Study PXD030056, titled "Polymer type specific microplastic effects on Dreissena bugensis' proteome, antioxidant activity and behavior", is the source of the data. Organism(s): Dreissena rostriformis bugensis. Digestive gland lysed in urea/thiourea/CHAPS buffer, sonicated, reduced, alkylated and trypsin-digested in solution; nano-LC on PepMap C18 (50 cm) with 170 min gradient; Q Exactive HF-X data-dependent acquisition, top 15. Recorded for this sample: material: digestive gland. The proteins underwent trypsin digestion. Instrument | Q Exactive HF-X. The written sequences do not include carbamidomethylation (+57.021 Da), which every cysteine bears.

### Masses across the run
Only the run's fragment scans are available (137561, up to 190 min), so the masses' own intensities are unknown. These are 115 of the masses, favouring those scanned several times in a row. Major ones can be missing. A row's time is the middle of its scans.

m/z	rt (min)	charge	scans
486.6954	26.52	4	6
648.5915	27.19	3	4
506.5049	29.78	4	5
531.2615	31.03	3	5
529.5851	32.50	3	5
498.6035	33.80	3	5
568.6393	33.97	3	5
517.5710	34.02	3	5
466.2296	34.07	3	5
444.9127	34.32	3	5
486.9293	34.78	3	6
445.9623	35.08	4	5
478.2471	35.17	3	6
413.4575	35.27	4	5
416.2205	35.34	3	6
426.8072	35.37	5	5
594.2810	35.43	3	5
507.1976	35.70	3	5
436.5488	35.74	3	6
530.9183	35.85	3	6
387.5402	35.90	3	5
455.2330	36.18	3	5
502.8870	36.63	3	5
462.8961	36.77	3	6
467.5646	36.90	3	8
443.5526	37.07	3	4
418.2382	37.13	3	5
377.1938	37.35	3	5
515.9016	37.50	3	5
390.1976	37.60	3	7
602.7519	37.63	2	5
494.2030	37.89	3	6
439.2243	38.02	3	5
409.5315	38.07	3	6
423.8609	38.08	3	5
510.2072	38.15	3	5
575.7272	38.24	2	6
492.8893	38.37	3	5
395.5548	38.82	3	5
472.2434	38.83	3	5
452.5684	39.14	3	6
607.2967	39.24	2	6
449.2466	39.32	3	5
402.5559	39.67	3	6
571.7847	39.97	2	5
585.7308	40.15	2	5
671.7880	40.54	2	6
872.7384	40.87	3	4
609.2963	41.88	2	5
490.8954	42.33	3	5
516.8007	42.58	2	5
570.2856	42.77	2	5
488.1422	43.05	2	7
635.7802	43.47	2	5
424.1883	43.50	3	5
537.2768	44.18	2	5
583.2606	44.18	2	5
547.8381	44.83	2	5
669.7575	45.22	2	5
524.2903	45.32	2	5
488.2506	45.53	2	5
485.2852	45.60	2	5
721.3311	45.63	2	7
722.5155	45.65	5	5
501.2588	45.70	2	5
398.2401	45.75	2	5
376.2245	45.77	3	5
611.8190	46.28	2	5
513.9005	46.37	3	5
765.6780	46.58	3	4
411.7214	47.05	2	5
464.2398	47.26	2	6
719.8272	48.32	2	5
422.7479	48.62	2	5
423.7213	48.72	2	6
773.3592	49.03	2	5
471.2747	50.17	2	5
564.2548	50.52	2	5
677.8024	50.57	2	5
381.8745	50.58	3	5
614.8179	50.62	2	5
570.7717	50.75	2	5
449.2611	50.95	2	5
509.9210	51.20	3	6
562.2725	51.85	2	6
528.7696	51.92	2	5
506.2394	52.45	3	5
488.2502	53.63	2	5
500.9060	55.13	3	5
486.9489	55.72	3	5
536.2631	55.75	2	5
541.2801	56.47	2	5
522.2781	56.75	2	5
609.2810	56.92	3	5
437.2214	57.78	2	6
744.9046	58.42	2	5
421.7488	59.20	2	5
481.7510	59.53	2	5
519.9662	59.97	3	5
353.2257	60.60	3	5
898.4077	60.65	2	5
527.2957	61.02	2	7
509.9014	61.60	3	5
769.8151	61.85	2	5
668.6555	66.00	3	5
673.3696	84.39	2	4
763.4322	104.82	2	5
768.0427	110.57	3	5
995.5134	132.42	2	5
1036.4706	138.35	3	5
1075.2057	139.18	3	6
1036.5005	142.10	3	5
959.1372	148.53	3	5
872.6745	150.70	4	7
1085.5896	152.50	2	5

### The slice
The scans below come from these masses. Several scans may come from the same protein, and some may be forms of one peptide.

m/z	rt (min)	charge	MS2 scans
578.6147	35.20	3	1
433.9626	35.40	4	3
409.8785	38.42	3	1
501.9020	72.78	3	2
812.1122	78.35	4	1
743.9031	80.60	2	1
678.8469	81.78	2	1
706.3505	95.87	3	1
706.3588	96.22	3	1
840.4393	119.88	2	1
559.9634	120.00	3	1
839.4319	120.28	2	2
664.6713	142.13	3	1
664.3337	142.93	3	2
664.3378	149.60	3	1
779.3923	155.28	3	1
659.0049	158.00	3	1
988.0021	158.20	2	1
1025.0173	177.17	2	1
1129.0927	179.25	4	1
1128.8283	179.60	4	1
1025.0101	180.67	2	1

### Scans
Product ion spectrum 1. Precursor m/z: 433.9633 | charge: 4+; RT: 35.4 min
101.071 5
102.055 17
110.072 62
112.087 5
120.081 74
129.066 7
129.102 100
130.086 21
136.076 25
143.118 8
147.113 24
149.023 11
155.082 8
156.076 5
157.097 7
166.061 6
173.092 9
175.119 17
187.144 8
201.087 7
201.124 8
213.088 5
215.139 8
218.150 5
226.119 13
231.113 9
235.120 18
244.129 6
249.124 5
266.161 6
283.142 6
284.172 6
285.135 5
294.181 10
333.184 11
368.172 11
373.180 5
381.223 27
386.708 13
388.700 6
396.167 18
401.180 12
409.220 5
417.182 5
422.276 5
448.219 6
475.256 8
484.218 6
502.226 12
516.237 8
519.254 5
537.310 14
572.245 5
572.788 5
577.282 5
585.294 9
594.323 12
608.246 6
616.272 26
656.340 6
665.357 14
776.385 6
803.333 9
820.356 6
Shortlist:
1. EFHPDKNAEAGDKFK (fairly high)
From: Uncharacterized protein (DPMN_175636, A0A9D4IHF7, Dreissena polymorpha)
Assigned peaks: 102.055 = a(1), 110.072 = imm H, 120.081 = imm F, 129.102 = y(1)-H2O, 130.086 = y(1)-NH3, 147.113 = y(1), 249.124 = a(2), 294.181 = y(2), 333.184 = y(6)^2, 388.700 = y(7)-H2O^2, 396.167 = b(3)-H2O, 422.276 = y(3), 448.219 = internal-GDKF, 594.323 = y(5), 608.246 = b(5)-H2O, 665.357 = y(6)

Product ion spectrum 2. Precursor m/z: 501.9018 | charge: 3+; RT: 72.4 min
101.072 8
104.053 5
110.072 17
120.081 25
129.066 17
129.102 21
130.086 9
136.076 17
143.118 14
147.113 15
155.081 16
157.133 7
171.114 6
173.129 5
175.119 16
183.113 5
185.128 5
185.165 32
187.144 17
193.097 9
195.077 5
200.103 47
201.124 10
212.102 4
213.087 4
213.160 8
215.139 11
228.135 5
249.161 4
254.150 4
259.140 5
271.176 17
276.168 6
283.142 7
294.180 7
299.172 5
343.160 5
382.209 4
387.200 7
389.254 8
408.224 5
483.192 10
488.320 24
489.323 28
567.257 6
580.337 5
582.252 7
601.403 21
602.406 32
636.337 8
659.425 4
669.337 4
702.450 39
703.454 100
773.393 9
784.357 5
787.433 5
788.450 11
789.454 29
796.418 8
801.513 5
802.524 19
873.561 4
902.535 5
Shortlist:
1. QELDNMHDINFK (high)
From: L-xylulose reductase (DPMN_032343, A0A9D4M1K0, Dreissena polymorpha)
Assigned peaks: 101.072 = a(1), 104.053 = imm M, 110.072 = imm H, 120.081 = imm F, 129.102 = y(1)-H2O, 130.086 = y(1)-NH3, 147.113 = y(1), 276.168 = y(2)-H2O, 294.180 = y(2), 387.200 = y(6)^2, 408.224 = y(3), 483.192 = b(8)-H2O^2, 567.257 = y(9)^2, 582.252 = b(5)-H2O, 636.337 = y(5), 773.393 = y(6)

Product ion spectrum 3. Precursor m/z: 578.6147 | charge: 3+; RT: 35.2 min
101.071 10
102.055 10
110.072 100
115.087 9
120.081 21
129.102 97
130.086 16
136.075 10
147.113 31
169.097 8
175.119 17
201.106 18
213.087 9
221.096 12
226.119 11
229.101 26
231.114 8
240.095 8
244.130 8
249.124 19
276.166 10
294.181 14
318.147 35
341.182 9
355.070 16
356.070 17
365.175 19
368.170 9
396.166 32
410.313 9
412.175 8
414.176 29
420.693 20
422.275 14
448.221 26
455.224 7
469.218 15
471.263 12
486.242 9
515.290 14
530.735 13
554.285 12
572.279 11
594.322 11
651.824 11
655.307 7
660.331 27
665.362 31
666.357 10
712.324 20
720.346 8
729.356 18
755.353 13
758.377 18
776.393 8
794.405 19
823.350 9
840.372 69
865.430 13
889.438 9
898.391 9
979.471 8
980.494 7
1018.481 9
Shortlist:
1. EFHPDKNAEAGDKFK via the M+1 peak (high)
From: Uncharacterized protein (DPMN_175636, A0A9D4IHF7, Dreissena polymorpha)
Assigned peaks: 102.055 = a(1), 110.072 = imm H, 120.081 = imm F, 129.102 = y(1)-H2O, 130.086 = y(1)-NH3, 147.113 = y(1), 249.124 = a(2), 294.181 = y(2), 341.182 = internal-PDK, 396.166 = b(3)-H2O, 414.176 = b(3), 422.275 = y(3), 448.221 = internal-GDKF, 455.224 = internal-PDKN, 486.242 = y(13)^3, 554.285 = y(10)^2, 572.279 = prec-H2O^3, 594.322 = y(5), 651.824 = y(12)-NH3^2, 655.307 = internal-PDKNAE, 660.331 = y(12)^2, 665.362 = y(6), 720.346 = y(13)-NH3^2, 776.393 = y(7)-H2O, 794.405 = y(7), 865.430 = y(8), 979.471 = y(9)

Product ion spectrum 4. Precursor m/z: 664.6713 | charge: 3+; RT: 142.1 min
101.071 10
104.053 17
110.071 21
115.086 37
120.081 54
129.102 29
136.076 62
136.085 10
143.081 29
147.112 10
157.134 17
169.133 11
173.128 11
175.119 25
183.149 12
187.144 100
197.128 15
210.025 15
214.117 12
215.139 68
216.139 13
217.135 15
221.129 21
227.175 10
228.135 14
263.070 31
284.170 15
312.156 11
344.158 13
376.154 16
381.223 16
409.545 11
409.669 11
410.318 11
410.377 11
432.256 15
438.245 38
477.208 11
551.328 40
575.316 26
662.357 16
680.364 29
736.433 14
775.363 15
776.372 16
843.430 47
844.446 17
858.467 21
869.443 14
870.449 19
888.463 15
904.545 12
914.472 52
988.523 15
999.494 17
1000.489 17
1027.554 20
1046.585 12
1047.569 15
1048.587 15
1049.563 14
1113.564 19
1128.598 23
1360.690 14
Shortlist:
1. AALDM[+15.9949]LTMTLAYELGPHK via the M+1 peak (fairly high)
2. AALDMLTM[+15.9949]TLAYELGPHK via the M+1 peak (very low)
From: L-xylulose reductase (DPMN_032343, A0A9D4M1K0, Dreissena polymorpha)
Assigned peaks (first sequence): 104.053 = imm M, 110.071 = imm H, 115.086 = a(2), 129.102 = y(1)-H2O, 136.076 = imm Y, 143.081 = b(2), 147.112 = y(1), 284.170 = y(2), 376.154 = internal-LDM[+15.9949], 381.223 = y(3), 438.245 = y(4), 551.328 = y(5), 662.357 = y(6)-H2O, 680.364 = y(6), 843.430 = y(7), 914.472 = y(8), 1027.554 = y(9), 1128.598 = y(10), 1360.690 = y(12)

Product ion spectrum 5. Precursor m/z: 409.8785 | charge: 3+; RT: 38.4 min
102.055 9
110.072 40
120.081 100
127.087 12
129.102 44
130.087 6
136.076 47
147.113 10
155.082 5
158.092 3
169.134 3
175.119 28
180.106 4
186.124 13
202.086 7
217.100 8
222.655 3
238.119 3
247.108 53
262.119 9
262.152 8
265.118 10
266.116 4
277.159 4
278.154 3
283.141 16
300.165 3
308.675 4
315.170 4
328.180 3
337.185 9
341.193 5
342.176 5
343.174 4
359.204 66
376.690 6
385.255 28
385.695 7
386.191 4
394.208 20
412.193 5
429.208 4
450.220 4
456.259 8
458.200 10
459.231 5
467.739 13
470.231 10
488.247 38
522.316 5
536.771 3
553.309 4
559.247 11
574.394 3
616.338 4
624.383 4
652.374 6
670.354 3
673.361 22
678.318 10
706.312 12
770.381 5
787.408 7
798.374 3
Shortlist:
1. RGEDTFHPLR (high)
From: Uncharacterized protein (DPMN_175636, A0A9D4IHF7, Dreissena polymorpha)
Assigned peaks: 102.055 = imm E, 110.072 = imm H, 120.081 = imm F, 158.092 = y(1)-NH3, 175.119 = y(1), 343.174 = b(3), 385.255 = y(3), 458.200 = b(4), 522.316 = y(4), 559.247 = b(5), 678.318 = a(6), 706.312 = b(6)
Probably mixed in: EYFNGKEPSR [z=3] - 262.152 = y(2), 359.204 = y(3), 488.247 = y(4), 616.338 = y(5), 673.361 = y(6), 787.408 = y(7)

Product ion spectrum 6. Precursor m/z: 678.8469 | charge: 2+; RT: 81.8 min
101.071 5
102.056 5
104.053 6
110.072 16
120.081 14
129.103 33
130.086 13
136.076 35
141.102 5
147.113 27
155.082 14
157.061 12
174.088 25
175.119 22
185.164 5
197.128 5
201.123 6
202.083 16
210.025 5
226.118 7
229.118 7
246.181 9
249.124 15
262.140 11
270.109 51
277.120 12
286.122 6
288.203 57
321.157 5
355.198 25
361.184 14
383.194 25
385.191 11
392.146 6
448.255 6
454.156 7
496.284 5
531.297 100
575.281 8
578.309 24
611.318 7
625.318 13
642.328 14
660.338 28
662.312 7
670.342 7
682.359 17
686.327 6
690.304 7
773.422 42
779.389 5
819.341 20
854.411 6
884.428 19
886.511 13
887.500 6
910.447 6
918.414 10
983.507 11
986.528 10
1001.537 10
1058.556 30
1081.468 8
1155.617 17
Shortlist:
1. NSPGDIIEPGMVK (high)
From: Uncharacterized protein (DPMN_175636, A0A9D4IHF7, Dreissena polymorpha)
Assigned peaks: 102.056 = imm E, 104.053 = imm M, 129.103 = y(1)-H2O, 130.086 = y(1)-NH3, 147.113 = y(1), 155.082 = internal-PG, 174.088 = a(2), 201.123 = internal-DI-CO, 202.083 = b(2), 229.118 = internal-DI, 246.181 = y(2), 270.109 = internal-PGD, 286.122 = internal-PGM, 383.194 = internal-PGDI, 385.191 = internal-PGMV, 454.156 = b(5)-NH3, 531.297 = y(5), 578.309 = y(11)^2, 625.318 = internal-PGDIIE, 642.328 = y(6)-H2O, 660.338 = y(6), 670.342 = prec-NH3^2, 773.422 = y(7), 886.511 = y(8), 1001.537 = y(9), 1058.556 = y(10), 1155.617 = y(11)

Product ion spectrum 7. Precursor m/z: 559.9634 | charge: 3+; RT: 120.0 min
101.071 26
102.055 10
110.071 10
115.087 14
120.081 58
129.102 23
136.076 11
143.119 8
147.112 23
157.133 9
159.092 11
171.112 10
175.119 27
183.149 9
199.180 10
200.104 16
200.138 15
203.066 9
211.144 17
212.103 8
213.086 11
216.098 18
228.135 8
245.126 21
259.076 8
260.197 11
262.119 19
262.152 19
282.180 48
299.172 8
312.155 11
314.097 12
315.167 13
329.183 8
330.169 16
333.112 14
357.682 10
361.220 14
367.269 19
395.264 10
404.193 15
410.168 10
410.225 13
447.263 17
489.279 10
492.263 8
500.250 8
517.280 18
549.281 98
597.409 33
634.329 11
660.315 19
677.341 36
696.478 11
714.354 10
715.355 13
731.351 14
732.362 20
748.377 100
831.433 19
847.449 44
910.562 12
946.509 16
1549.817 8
Shortlist:
1. AAFNISQVVAQGMVSR (high)
From: L-xylulose reductase (DPMN_032343, A0A9D4M1K0, Dreissena polymorpha)
Assigned peaks: 101.071 = imm Q, 115.087 = a(2), 120.081 = imm F, 143.119 = internal-VA-CO, 171.112 = internal-VA, 175.119 = y(1), 200.104 = internal-AQ, 200.138 = internal-NI-CO, 216.098 = internal-SQ, 228.135 = internal-NI, 245.126 = y(2)-NH3, 262.119 = internal-FN, 262.152 = y(2), 299.172 = internal-VAQ, 315.167 = internal-NIS, 329.183 = internal-ISQ, 330.169 = y(6)-H2O^2, 361.220 = y(3), 404.193 = b(4), 489.279 = a(5), 492.263 = y(4), 500.250 = b(5)-NH3, 517.280 = b(5), 549.281 = y(5), 660.315 = y(6)-NH3, 677.341 = y(6), 714.354 = b(7)-H2O, 731.351 = y(7)-NH3, 732.362 = b(7), 748.377 = y(7), 831.433 = b(8), 847.449 = y(8), 946.509 = y(9)

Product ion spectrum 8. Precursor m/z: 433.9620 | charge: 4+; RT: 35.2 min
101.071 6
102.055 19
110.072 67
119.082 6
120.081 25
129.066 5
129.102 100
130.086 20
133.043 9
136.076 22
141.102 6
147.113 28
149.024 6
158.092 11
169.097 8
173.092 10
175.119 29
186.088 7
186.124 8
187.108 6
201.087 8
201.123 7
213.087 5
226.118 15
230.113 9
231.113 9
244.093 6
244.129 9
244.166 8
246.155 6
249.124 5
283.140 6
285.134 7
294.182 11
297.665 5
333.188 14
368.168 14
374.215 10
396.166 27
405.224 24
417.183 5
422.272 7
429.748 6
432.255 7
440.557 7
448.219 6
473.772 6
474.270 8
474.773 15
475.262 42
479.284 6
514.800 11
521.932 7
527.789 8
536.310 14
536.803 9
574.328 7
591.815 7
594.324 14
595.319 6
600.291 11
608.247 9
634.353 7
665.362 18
The same precursor as scan 1 and at about the same time. Recurring here: that scan's y(1), y(2), y(3), y(5), y(6) and y(6)^2.
Shortlist:
1. EFHPDKNAEAGDKFK (fairly high)
From: Uncharacterized protein (DPMN_175636, A0A9D4IHF7, Dreissena polymorpha)
Assigned peaks: 102.055 = a(1), 110.072 = imm H, 120.081 = imm F, 129.102 = y(1)-H2O, 130.086 = y(1)-NH3, 147.113 = y(1), 244.093 = internal-AGD, 249.124 = a(2), 294.182 = y(2), 297.665 = y(5)^2, 333.188 = y(6)^2, 396.166 = b(3)-H2O, 422.272 = y(3), 440.557 = y(12)^3, 448.219 = internal-GDKF, 594.324 = y(5), 608.247 = b(5)-H2O, 665.362 = y(6)

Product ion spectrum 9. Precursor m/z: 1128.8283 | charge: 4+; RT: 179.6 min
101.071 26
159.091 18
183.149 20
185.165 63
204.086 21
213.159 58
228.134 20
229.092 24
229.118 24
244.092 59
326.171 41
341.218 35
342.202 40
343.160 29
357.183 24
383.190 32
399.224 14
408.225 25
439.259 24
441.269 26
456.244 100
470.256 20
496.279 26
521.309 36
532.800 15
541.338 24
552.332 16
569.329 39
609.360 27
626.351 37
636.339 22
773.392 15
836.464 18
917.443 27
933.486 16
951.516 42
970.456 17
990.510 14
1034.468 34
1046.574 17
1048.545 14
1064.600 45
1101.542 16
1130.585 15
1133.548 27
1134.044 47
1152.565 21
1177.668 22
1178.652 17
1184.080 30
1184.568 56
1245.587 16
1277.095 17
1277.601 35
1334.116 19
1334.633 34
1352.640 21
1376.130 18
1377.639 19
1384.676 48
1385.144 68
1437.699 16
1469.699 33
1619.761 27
Shortlist:
1. IVQDLGPIDLLVNNAGITNWTGFLDVTKQELDNMHDINFK via the M+1 peak (medium)
2. IVQDLGPIDLLVNN[+0.9840]AGITNWTGFLDVTKQELDNMHDINFK (very low)
3. IVQDLGPIDLLVN[+0.9840]NAGITNWTGFLDVTKQELDNMHDINFK (very low)
4. IVQDLGPIDLLVNNAGITN[+0.9840]WTGFLDVTKQELDNMHDINFK (very low)
From: L-xylulose reductase (DPMN_032343, A0A9D4M1K0, Dreissena polymorpha)
Assigned peaks (first sequence): 101.071 = imm Q, 159.091 = imm W, 185.165 = a(2), 213.159 = b(2), 326.171 = internal-PID, 341.218 = b(3), 342.202 = internal-IDL, 343.160 = internal-VQD, 383.190 = internal-DLGP, 408.225 = y(3), 441.269 = internal-DLLV, 456.244 = b(4), 521.309 = y(4), 541.338 = a(5), 569.329 = b(5), 626.351 = b(6), 636.339 = y(5), 773.392 = y(6), 951.516 = b(9), 1064.600 = b(10)

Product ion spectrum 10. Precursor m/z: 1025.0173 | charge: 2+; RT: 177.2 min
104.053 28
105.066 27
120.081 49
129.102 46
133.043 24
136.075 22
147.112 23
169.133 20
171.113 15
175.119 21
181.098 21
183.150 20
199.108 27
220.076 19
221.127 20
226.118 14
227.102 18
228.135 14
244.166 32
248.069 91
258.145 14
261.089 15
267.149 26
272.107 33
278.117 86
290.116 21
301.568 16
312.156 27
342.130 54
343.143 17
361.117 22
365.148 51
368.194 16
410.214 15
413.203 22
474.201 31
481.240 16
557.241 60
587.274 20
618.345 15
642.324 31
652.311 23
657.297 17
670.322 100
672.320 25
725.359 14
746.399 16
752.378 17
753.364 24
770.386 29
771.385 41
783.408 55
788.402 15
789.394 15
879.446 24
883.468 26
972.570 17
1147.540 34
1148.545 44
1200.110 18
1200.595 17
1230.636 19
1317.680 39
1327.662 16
Shortlist:
1. ASMINGTLLPVDGGMIISCV via the M+1 peak (fairly high)
From: a variant or close relative of L-xylulose reductase (DPMN_032343, A0A9D4M1K0, Dreissena polymorpha)
Assigned peaks: 104.053 = imm M, 133.043 = imm C(cam), 272.107 = b(3)-H2O, 278.117 = y(2), 290.116 = b(3), 312.156 = internal-PVD, 361.117 = internal-DGGM, 365.148 = y(3), 557.241 = b(6)-NH3, 657.297 = b(7)-H2O, 770.386 = b(8)-H2O, 771.385 = b(8)-NH3, 788.402 = b(8), 883.468 = b(9)-H2O, 1147.540 = y(11), 1148.545 = y(11) iso1

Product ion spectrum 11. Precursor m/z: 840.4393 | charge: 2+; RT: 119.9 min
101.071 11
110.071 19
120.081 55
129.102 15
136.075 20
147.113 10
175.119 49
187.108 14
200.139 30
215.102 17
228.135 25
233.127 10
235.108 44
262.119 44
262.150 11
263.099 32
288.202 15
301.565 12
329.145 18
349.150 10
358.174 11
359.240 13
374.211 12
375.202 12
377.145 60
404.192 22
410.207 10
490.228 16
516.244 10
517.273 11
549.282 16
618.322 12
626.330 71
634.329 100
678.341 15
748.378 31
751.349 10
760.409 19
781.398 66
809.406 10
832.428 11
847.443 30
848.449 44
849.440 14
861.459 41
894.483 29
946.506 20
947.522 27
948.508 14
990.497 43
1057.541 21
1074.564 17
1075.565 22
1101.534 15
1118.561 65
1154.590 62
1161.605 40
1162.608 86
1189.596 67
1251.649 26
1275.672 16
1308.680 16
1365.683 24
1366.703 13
Shortlist:
1. AAFNISQVVAQGMVSR via the M+2 peak (high)
From: L-xylulose reductase (DPMN_032343, A0A9D4M1K0, Dreissena polymorpha)
Assigned peaks: 101.071 = imm Q, 120.081 = imm F, 175.119 = y(1), 262.150 = y(2), 404.192 = b(4), 517.273 = b(5), 549.282 = y(5), 748.378 = y(7), 847.443 = y(8), 848.449 = y(8) iso1, 946.506 = y(9), 1057.541 = y(10)-NH3, 1074.564 = y(10), 1075.565 = y(10) iso1, 1161.605 = y(11), 1162.608 = y(11) iso1

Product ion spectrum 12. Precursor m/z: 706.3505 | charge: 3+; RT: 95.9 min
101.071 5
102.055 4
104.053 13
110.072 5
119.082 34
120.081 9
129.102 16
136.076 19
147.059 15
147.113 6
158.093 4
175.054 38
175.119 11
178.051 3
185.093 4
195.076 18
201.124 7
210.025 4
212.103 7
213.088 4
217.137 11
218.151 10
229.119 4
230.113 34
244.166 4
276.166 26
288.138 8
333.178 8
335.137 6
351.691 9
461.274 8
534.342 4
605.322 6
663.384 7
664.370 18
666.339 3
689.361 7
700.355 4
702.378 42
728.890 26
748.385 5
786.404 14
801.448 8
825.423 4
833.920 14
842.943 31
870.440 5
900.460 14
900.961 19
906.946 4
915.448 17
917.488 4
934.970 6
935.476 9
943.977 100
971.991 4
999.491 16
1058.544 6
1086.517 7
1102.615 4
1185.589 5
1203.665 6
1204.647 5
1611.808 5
Shortlist:
1. TQSDLDELRQEVPSIETR via the M+1 peak (fairly high)
From: a variant or close relative of L-xylulose reductase (DPMN_032343, A0A9D4M1K0, Dreissena polymorpha)
Assigned peaks: 101.071 = imm Q, 102.055 = imm E, 158.093 = y(1)-NH3, 175.119 = y(1), 185.093 = internal-PS, 201.124 = internal-SI, 212.103 = b(2)-H2O, 213.088 = b(2)-NH3, 229.119 = internal-DL, 230.113 = b(2), 276.166 = y(2), 351.691 = y(6)^2, 605.322 = y(5), 664.370 = y(11)^2, 702.378 = y(6), 728.890 = y(12)^2, 786.404 = y(13)^2, 801.448 = y(7), 842.943 = y(14)^2, 900.460 = y(15)^2, 900.961 = y(15)^2 iso1, 934.970 = y(16)-H2O^2, 935.476 = y(16)-H2O^2 iso1, 943.977 = y(16)^2, 999.491 = y(17)-NH3^2, 1058.544 = y(9)

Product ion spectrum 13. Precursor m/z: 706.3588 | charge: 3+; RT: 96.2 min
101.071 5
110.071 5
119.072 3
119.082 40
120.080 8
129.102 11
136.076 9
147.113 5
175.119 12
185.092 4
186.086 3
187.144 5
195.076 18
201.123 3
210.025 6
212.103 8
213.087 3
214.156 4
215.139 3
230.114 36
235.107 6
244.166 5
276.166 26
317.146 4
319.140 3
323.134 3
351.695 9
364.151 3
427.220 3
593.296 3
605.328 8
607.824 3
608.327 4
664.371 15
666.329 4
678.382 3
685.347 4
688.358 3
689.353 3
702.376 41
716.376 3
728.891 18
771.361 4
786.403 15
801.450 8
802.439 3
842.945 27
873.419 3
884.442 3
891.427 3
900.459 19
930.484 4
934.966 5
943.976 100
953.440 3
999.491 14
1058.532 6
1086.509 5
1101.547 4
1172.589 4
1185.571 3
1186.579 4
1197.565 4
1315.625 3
Shortlist:
1. TQSDLDELRQEVPSIETR via the M+1 peak (high)
From: a variant or close relative of L-xylulose reductase (DPMN_032343, A0A9D4M1K0, Dreissena polymorpha)
Assigned peaks: 101.071 = imm Q, 175.119 = y(1), 185.092 = internal-PS, 201.123 = internal-SI, 212.103 = b(2)-H2O, 213.087 = b(2)-NH3, 230.114 = b(2), 276.166 = y(2), 317.146 = b(3), 351.695 = y(6)^2, 427.220 = internal-PSIE, 605.328 = y(5), 607.824 = y(10)^2, 608.327 = y(10)^2 iso1, 664.371 = y(11)^2, 685.347 = y(6)-NH3, 702.376 = y(6), 728.891 = y(12)^2, 786.403 = y(13)^2, 801.450 = y(7), 842.945 = y(14)^2, 900.459 = y(15)^2, 930.484 = y(8), 934.966 = y(16)-H2O^2, 943.976 = y(16)^2, 999.491 = y(17)-NH3^2, 1058.532 = prec^2, 1186.579 = b(10), 1315.625 = b(11)

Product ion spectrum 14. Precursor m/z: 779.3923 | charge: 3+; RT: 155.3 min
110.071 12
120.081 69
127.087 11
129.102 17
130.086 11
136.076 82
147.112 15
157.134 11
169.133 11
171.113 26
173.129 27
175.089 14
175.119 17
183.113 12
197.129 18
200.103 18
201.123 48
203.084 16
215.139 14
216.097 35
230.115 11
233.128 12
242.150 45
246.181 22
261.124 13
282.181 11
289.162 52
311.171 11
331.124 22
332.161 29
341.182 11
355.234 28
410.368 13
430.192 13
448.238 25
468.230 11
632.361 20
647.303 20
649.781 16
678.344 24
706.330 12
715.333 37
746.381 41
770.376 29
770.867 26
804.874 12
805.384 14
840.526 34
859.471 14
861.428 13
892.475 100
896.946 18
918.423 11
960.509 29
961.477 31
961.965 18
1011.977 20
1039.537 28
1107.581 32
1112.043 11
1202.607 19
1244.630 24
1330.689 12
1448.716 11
Shortlist:
1. ISLTEALCGFHFTITQLDNR (high)
From: Uncharacterized protein (DPMN_175636, A0A9D4IHF7, Dreissena polymorpha)
Assigned peaks: 110.071 = imm H, 120.081 = imm F, 173.129 = a(2), 175.119 = y(1), 183.113 = b(2)-H2O, 201.123 = b(2), 289.162 = y(2), 746.381 = y(6), 804.874 = y(13)^2, 859.471 = y(7), 861.428 = y(14)^2, 896.946 = y(15)^2, 960.509 = y(8), 961.477 = y(16)^2, 1011.977 = y(17)^2, 1107.581 = y(9), 1112.043 = y(19)^2, 1244.630 = y(10), 1448.716 = y(12)

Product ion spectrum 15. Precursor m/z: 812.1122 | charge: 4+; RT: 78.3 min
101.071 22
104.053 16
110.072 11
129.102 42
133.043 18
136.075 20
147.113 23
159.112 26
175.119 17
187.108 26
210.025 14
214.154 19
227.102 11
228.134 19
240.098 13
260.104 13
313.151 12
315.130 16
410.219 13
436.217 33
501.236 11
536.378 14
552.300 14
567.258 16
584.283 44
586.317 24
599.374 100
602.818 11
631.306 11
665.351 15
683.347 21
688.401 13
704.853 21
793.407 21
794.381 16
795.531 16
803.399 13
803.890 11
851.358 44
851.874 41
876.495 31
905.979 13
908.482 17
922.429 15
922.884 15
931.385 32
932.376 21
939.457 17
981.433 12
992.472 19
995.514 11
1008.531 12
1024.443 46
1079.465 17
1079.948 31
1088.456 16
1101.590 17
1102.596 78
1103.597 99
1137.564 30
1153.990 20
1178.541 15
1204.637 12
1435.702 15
Shortlist:
1. QLGPGMVQQMQSVCPECHGEGESISEKDK (fairly high)
From: Uncharacterized protein (DPMN_175636, A0A9D4IHF7, Dreissena polymorpha)
Assigned peaks: 101.071 = a(1), 104.053 = imm M, 110.072 = imm H, 129.102 = y(1)-H2O, 133.043 = imm C(cam), 147.113 = y(1), 187.108 = y(3)-NH3^2, 214.154 = a(2), 436.217 = b(5)-NH3, 567.258 = b(6)-NH3, 584.283 = b(6), 665.351 = b(7)-H2O, 683.347 = b(7), 793.407 = b(8)-H2O, 794.381 = b(8)-NH3, 851.358 = y(15)^2, 922.429 = b(9)-NH3, 922.884 = y(16)-NH3^2, 931.385 = y(16)^2, 939.457 = b(9), 992.472 = y(9), 1024.443 = y(18)^2, 1079.465 = y(19)-H2O^2, 1079.948 = y(19)-NH3^2, 1088.456 = y(19)^2, 1153.990 = y(20)^2, 1178.541 = y(11)

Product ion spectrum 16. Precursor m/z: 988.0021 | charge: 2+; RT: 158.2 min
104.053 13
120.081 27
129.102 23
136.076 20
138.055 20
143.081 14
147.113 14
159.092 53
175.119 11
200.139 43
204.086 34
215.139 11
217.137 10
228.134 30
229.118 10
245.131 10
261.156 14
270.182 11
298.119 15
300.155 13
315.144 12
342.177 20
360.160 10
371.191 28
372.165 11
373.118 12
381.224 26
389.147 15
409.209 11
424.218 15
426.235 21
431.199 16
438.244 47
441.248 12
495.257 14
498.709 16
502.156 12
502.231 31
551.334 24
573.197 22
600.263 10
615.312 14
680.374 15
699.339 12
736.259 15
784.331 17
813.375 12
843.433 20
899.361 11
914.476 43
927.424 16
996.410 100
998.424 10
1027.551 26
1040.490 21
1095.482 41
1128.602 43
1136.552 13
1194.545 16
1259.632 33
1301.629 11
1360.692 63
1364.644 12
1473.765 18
Shortlist:
1. AALDMLTMTLAYELGPHK (high)
From: L-xylulose reductase (DPMN_032343, A0A9D4M1K0, Dreissena polymorpha)
Assigned peaks: 104.053 = imm M, 129.102 = y(1)-H2O, 136.076 = imm Y, 143.081 = b(2), 147.113 = y(1), 300.155 = internal-ALD, 360.160 = internal-LDM, 371.191 = b(4), 381.224 = y(3), 438.244 = y(4), 502.231 = b(5), 551.334 = y(5), 615.312 = b(6), 680.374 = y(6), 843.433 = y(7), 914.476 = y(8), 1027.551 = y(9), 1128.602 = y(10), 1259.632 = y(11), 1360.692 = y(12), 1473.765 = y(13)

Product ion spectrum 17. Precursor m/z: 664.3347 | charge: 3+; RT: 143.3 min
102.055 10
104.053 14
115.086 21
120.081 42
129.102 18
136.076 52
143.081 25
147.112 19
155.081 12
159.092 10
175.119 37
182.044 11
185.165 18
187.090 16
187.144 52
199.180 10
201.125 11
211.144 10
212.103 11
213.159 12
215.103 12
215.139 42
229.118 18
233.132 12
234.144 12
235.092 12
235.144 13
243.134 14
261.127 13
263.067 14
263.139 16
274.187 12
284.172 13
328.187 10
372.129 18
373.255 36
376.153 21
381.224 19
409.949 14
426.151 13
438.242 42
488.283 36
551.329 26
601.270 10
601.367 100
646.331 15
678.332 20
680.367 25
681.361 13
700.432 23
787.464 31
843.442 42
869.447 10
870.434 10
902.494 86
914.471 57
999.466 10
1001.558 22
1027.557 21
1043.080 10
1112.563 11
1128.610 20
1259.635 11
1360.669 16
Relative to scan 16, the neutral mass is about 15.99 Da heavier. Recurring here: scan 16's y(5), y(6), y(7), y(8), y(9), y(10), y(11) and y(12).
Shortlist:
1. AALDM[+15.9949]LTMTLAYELGPHK (fairly high)
2. AALDMLTM[+15.9949]TLAYELGPHK (very low)
From: L-xylulose reductase (DPMN_032343, A0A9D4M1K0, Dreissena polymorpha)
Assigned peaks (first sequence): 102.055 = imm E, 104.053 = imm M, 115.086 = a(2), 129.102 = y(1)-H2O, 136.076 = imm Y, 143.081 = b(2), 147.112 = y(1), 284.172 = y(2), 376.153 = internal-LDM[+15.9949], 381.224 = y(3), 438.242 = y(4), 551.329 = y(5), 680.367 = y(6), 843.442 = y(7), 914.471 = y(8), 1027.557 = y(9), 1128.610 = y(10), 1259.635 = y(11), 1360.669 = y(12)

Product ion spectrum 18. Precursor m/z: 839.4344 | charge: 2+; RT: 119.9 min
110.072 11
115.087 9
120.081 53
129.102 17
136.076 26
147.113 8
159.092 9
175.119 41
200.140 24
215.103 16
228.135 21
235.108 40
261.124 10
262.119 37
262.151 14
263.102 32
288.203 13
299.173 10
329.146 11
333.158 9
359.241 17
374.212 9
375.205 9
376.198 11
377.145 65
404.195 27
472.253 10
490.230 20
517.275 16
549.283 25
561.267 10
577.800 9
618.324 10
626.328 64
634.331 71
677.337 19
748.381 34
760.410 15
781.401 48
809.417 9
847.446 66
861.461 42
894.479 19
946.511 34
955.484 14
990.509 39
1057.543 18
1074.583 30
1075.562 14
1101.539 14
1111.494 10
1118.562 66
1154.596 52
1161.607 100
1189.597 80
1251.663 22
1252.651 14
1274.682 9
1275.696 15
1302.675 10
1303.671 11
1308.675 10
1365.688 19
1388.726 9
The same neutral mass as scan 7, at another charge and at about the same time. The peaks in common include that scan's b(5), y(1), y(2), y(5), y(6), y(7), y(8) and y(9).
Shortlist:
1. AAFNISQVVAQGMVSR (fairly high)
From: L-xylulose reductase (DPMN_032343, A0A9D4M1K0, Dreissena polymorpha)
Assigned peaks: 115.087 = a(2), 120.081 = imm F, 175.119 = y(1), 262.151 = y(2), 299.173 = internal-VAQ, 333.158 = internal-AFN, 375.205 = internal-FNI, 376.198 = a(4), 404.195 = b(4), 517.275 = b(5), 549.283 = y(5), 677.337 = y(6), 748.381 = y(7), 847.446 = y(8), 946.511 = y(9), 1057.543 = y(10)-NH3, 1074.583 = y(10), 1161.607 = y(11), 1274.682 = y(12), 1388.726 = y(13)
Probably mixed in: DFNLAQETCQLAIR [z=2] - 263.102 = b(2), 288.203 = y(2), 359.241 = y(3), 377.145 = b(3), 490.230 = b(4), 561.267 = b(5), 760.410 = y(6), 861.461 = y(7), 990.509 = y(8), 1118.562 = y(9), 1189.597 = y(10)

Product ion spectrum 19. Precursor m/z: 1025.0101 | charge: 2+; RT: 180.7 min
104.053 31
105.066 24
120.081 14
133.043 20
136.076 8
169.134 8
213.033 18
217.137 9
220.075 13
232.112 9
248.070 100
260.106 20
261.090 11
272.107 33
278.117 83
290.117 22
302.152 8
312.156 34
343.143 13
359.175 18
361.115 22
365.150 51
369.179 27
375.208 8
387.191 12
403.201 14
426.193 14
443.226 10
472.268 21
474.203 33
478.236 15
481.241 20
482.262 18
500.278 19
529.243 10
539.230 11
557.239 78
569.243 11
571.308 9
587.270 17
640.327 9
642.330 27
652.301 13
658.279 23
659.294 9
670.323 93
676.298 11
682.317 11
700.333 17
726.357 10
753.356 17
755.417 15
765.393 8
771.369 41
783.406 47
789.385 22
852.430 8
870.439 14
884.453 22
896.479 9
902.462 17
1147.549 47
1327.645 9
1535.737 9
Shortlist:
1. ASMIN[+0.9840]GTLLPVDGGMIISCV (fairly high)
From: a variant or close relative of L-xylulose reductase (DPMN_032343, A0A9D4M1K0, Dreissena polymorpha)
Assigned peaks: 104.053 = imm M, 133.043 = imm C(cam), 260.106 = y(2)-H2O, 272.107 = b(3)-H2O, 278.117 = y(2), 290.117 = b(3), 302.152 = internal-GMI, 312.156 = internal-PVD, 359.175 = internal-GGMI, 361.115 = internal-DGGM, 365.150 = y(3), 369.179 = internal-PVDG, 375.208 = a(4), 387.191 = internal-IN[+0.9840]GT, 403.201 = b(4), 478.236 = y(4), 557.239 = b(6)-H2O, 676.298 = b(7), 771.369 = b(8)-H2O, 789.385 = b(8), 884.453 = b(9)-H2O, 902.462 = b(9), 1147.549 = y(11)

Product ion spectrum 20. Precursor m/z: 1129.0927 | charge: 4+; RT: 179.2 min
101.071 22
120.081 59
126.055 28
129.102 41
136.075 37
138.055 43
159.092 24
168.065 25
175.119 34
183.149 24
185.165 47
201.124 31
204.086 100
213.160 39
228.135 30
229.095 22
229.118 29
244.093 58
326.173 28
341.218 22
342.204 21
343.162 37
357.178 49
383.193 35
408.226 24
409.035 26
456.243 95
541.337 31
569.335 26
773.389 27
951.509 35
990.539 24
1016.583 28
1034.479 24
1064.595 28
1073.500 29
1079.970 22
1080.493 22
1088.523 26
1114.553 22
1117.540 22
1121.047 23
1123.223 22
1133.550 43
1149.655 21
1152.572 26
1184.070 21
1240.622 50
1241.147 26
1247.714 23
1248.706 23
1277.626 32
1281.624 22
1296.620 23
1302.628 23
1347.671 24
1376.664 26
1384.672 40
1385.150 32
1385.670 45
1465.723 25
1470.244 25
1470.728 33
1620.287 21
Shortlist:
1. IVQDLGPIDLLVNNAGITNWTGFLDVTKQELDNMHDINFK via the M+2 peak (low)
2. IVQDLGPIDLLVN[+0.9840]NAGITNWTGFLDVTKQELDNMHDINFK via the M+1 peak (very low)
3. IVQDLGPIDLLVNN[+0.9840]AGITNWTGFLDVTKQELDNMHDINFK via the M+1 peak (very low)
From: L-xylulose reductase (DPMN_032343, A0A9D4M1K0, Dreissena polymorpha), if the peptide is right
Assigned peaks (first sequence): 101.071 = imm Q, 120.081 = imm F, 129.102 = y(1)-H2O, 159.092 = imm W, 185.165 = a(2), 213.160 = b(2), 326.173 = internal-PID, 341.218 = b(3), 342.204 = internal-IDL, 343.162 = internal-VQD, 357.178 = internal-QDL, 383.193 = internal-DLGP, 408.226 = y(3), 456.243 = b(4), 541.337 = a(5), 569.335 = b(5), 773.389 = y(6), 951.509 = b(9), 1064.595 = b(10)

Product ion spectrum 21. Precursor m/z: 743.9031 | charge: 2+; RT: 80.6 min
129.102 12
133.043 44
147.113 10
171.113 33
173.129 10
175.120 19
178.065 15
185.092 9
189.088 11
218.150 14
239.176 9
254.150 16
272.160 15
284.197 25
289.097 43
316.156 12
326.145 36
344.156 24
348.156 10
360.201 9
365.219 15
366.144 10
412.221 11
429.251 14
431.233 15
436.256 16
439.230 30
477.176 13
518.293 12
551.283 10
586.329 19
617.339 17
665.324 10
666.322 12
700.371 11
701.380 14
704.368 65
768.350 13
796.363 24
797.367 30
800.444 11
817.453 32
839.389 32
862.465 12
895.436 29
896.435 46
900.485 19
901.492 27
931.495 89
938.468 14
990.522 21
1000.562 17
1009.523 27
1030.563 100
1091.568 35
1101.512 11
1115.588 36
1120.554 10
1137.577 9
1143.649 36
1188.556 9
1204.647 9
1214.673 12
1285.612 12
Shortlist:
1. GTGGAIVNISSVAGQR (high)
From: a variant or close relative of L-xylulose reductase (DPMN_032343, A0A9D4M1K0, Dreissena polymorpha)
Assigned peaks: 175.120 = y(1), 284.197 = internal-AIV, 326.145 = b(5)-H2O, 344.156 = b(5), 360.201 = y(3), 431.233 = y(4), 439.230 = b(6)-H2O, 617.339 = y(6), 704.368 = y(7), 817.453 = y(8), 931.495 = y(9), 1030.563 = y(10), 1143.649 = y(11), 1214.673 = y(12)
Probably mixed in: VATVDVTVNPGLSGR [z=2] - 171.113 = b(2), 272.160 = b(3), 586.329 = y(6), 700.371 = y(7), 900.485 = y(9)

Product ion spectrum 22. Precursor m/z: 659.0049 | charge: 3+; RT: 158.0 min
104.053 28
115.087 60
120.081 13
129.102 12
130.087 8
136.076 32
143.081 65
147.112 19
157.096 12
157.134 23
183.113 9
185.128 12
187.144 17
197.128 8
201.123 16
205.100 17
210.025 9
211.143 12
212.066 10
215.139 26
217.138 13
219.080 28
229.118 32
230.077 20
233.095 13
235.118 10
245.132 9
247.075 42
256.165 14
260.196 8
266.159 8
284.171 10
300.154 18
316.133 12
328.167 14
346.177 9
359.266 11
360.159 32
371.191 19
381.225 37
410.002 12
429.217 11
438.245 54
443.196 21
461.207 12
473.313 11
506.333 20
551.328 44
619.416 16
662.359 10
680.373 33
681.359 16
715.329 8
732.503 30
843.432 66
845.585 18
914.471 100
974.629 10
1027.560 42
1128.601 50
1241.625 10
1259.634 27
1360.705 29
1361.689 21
Same neutral mass as scan 16, at another charge and at about the same time. Recurring here: that scan's y(5), y(6), y(7), y(8), y(9), y(10), y(11) and y(12).
Shortlist:
1. AALDMLTMTLAYELGPHK (high)
From: L-xylulose reductase (DPMN_032343, A0A9D4M1K0, Dreissena polymorpha)
Assigned peaks: 104.053 = imm M, 115.087 = a(2), 129.102 = y(1)-H2O, 130.087 = y(1)-NH3, 136.076 = imm Y, 143.081 = b(2), 147.112 = y(1), 157.134 = internal-AL-CO, 185.128 = internal-AL, 187.144 = internal-LT-CO, 197.128 = internal-LT-H2O, 201.123 = internal-LD-CO, 205.100 = internal-TM-CO, 215.139 = internal-LT, 217.138 = internal-ML-CO, 219.080 = internal-DM-CO, 229.118 = internal-LD, 233.095 = internal-TM, 235.118 = internal-PH, 245.132 = internal-ML, 247.075 = internal-DM, 256.165 = b(3), 266.159 = y(2)-H2O, 284.171 = y(2), 300.154 = internal-ALD, 328.167 = internal-MLT-H2O, 346.177 = internal-MLT, 360.159 = internal-LDM, 371.191 = b(4), 381.225 = y(3), 438.245 = y(4), 461.207 = internal-DMLT, 551.328 = y(5), 662.359 = y(6)-H2O, 680.373 = y(6), 843.432 = y(7), 914.471 = y(8), 1027.560 = y(9), 1128.601 = y(10), 1241.625 = y(11)-H2O, 1259.634 = y(11), 1360.705 = y(12)

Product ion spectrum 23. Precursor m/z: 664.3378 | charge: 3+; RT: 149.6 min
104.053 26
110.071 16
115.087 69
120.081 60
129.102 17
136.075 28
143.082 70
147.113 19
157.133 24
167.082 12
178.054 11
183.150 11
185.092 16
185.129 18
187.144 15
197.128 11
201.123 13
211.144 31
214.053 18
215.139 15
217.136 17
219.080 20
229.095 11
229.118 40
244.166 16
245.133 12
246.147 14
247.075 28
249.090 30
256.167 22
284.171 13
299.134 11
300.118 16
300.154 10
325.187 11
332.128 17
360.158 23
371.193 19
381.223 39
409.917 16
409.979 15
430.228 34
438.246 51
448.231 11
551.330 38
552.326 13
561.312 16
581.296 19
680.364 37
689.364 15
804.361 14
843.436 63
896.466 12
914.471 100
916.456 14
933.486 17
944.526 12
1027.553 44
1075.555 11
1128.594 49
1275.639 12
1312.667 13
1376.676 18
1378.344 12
Same precursor as scan 17, but 6 min later. A modification may sit on another residue here, which would move the fragments between the two sites. Recurring here: that scan's y(2), y(3), y(4), y(5), y(7), y(8), y(9) and y(10).
Shortlist:
1. AALDMLTM[+15.9949]TLAYELGPHK (fairly high)
From: L-xylulose reductase (DPMN_032343, A0A9D4M1K0, Dreissena polymorpha)
Assigned peaks: 104.053 = imm M, 110.071 = imm H, 115.087 = a(2), 129.102 = y(1)-H2O, 136.075 = imm Y, 143.082 = b(2), 147.113 = y(1), 157.133 = internal-AL-CO, 185.129 = internal-AL, 187.144 = internal-LT-CO, 197.128 = internal-LT-H2O, 201.123 = internal-LD-CO, 215.139 = internal-LT, 217.136 = internal-ML-CO, 219.080 = internal-DM-CO, 229.118 = internal-LD, 245.133 = internal-ML, 247.075 = internal-DM, 249.090 = internal-TM[+15.9949], 256.167 = b(3), 284.171 = y(2), 300.154 = internal-ALD, 360.158 = internal-LDM, 371.193 = b(4), 381.223 = y(3), 438.246 = y(4), 551.330 = y(5), 843.436 = y(7), 896.466 = y(8)-H2O, 914.471 = y(8), 916.456 = y(16)-NH3^2, 1027.553 = y(9), 1128.594 = y(10), 1275.639 = y(11), 1376.676 = y(12)

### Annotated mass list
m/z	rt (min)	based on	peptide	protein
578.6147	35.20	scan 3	EFHPDKNAEAGDKFK via the M+1 peak	Uncharacterized protein (A0A9D4IHF7)
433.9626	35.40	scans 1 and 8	EFHPDKNAEAGDKFK	Uncharacterized protein (A0A9D4IHF7)
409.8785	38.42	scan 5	RGEDTFHPLR	Uncharacterized protein (A0A9D4IHF7)
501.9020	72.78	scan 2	QELDNMHDINFK	L-xylulose reductase (A0A9D4M1K0)
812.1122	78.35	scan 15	QLGPGMVQQMQSVCPECHGEGESISEKDK	Uncharacterized protein (A0A9D4IHF7)
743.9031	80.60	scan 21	GTGGAIVNISSVAGQR	a variant or close relative of L-xylulose reductase (A0A9D4M1K0)
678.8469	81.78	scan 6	NSPGDIIEPGMVK	Uncharacterized protein (A0A9D4IHF7)
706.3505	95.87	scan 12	TQSDLDELRQEVPSIETR via the M+1 peak	a variant or close relative of L-xylulose reductase (A0A9D4M1K0)
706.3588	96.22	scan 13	TQSDLDELRQEVPSIETR via the M+1 peak	a variant or close relative of L-xylulose reductase (A0A9D4M1K0)
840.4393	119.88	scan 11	AAFNISQVVAQGMVSR via the M+2 peak	L-xylulose reductase (A0A9D4M1K0)
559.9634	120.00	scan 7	AAFNISQVVAQGMVSR	L-xylulose reductase (A0A9D4M1K0)
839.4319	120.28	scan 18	AAFNISQVVAQGMVSR	L-xylulose reductase (A0A9D4M1K0)
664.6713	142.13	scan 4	AALDM[+15.9949]LTMTLAYELGPHK via the M+1 peak (site uncertain)	L-xylulose reductase (A0A9D4M1K0)
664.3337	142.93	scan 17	AALDM[+15.9949]LTMTLAYELGPHK (site uncertain)	L-xylulose reductase (A0A9D4M1K0)
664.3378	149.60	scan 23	AALDMLTM[+15.9949]TLAYELGPHK	L-xylulose reductase (A0A9D4M1K0)
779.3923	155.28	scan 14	ISLTEALCGFHFTITQLDNR	Uncharacterized protein (A0A9D4IHF7)
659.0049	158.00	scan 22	AALDMLTMTLAYELGPHK	L-xylulose reductase (A0A9D4M1K0)
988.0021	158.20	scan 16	AALDMLTMTLAYELGPHK	L-xylulose reductase (A0A9D4M1K0)
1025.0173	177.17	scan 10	ASMINGTLLPVDGGMIISCV via the M+1 peak	a variant or close relative of L-xylulose reductase (A0A9D4M1K0)
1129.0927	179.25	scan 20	IVQDLGPIDLLVNNAGITNWTGFLDVTKQELDNMHDINFK via the M+2 peak (only a guess)	L-xylulose reductase (A0A9D4M1K0), if the peptide is right
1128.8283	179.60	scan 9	IVQDLGPIDLLVNNAGITNWTGFLDVTKQELDNMHDINFK via the M+1 peak (uncertain)	L-xylulose reductase (A0A9D4M1K0)
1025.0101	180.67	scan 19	ASMIN[+0.9840]GTLLPVDGGMIISCV	a variant or close relative of L-xylulose reductase (A0A9D4M1K0)

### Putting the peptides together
- Scans 1, 3, 5, 6, 8, 14 and 15: 5 peptides of Uncharacterized protein (DPMN_175636, A0A9D4IHF7, Dreissena polymorpha). These scans cover residues 31-45, 117-126, 178-206, 278-297 and 303-315 of its 418 residues.
- Scans 2, 4, 7, 9, 10, 11, 12, 13, 16, 17, 18, 19, 21, 22 and 23: 7 peptides of L-xylulose reductase (DPMN_032343, A0A9D4M1K0, Dreissena polymorpha) or of its close relatives. Scan 20 may belong here too.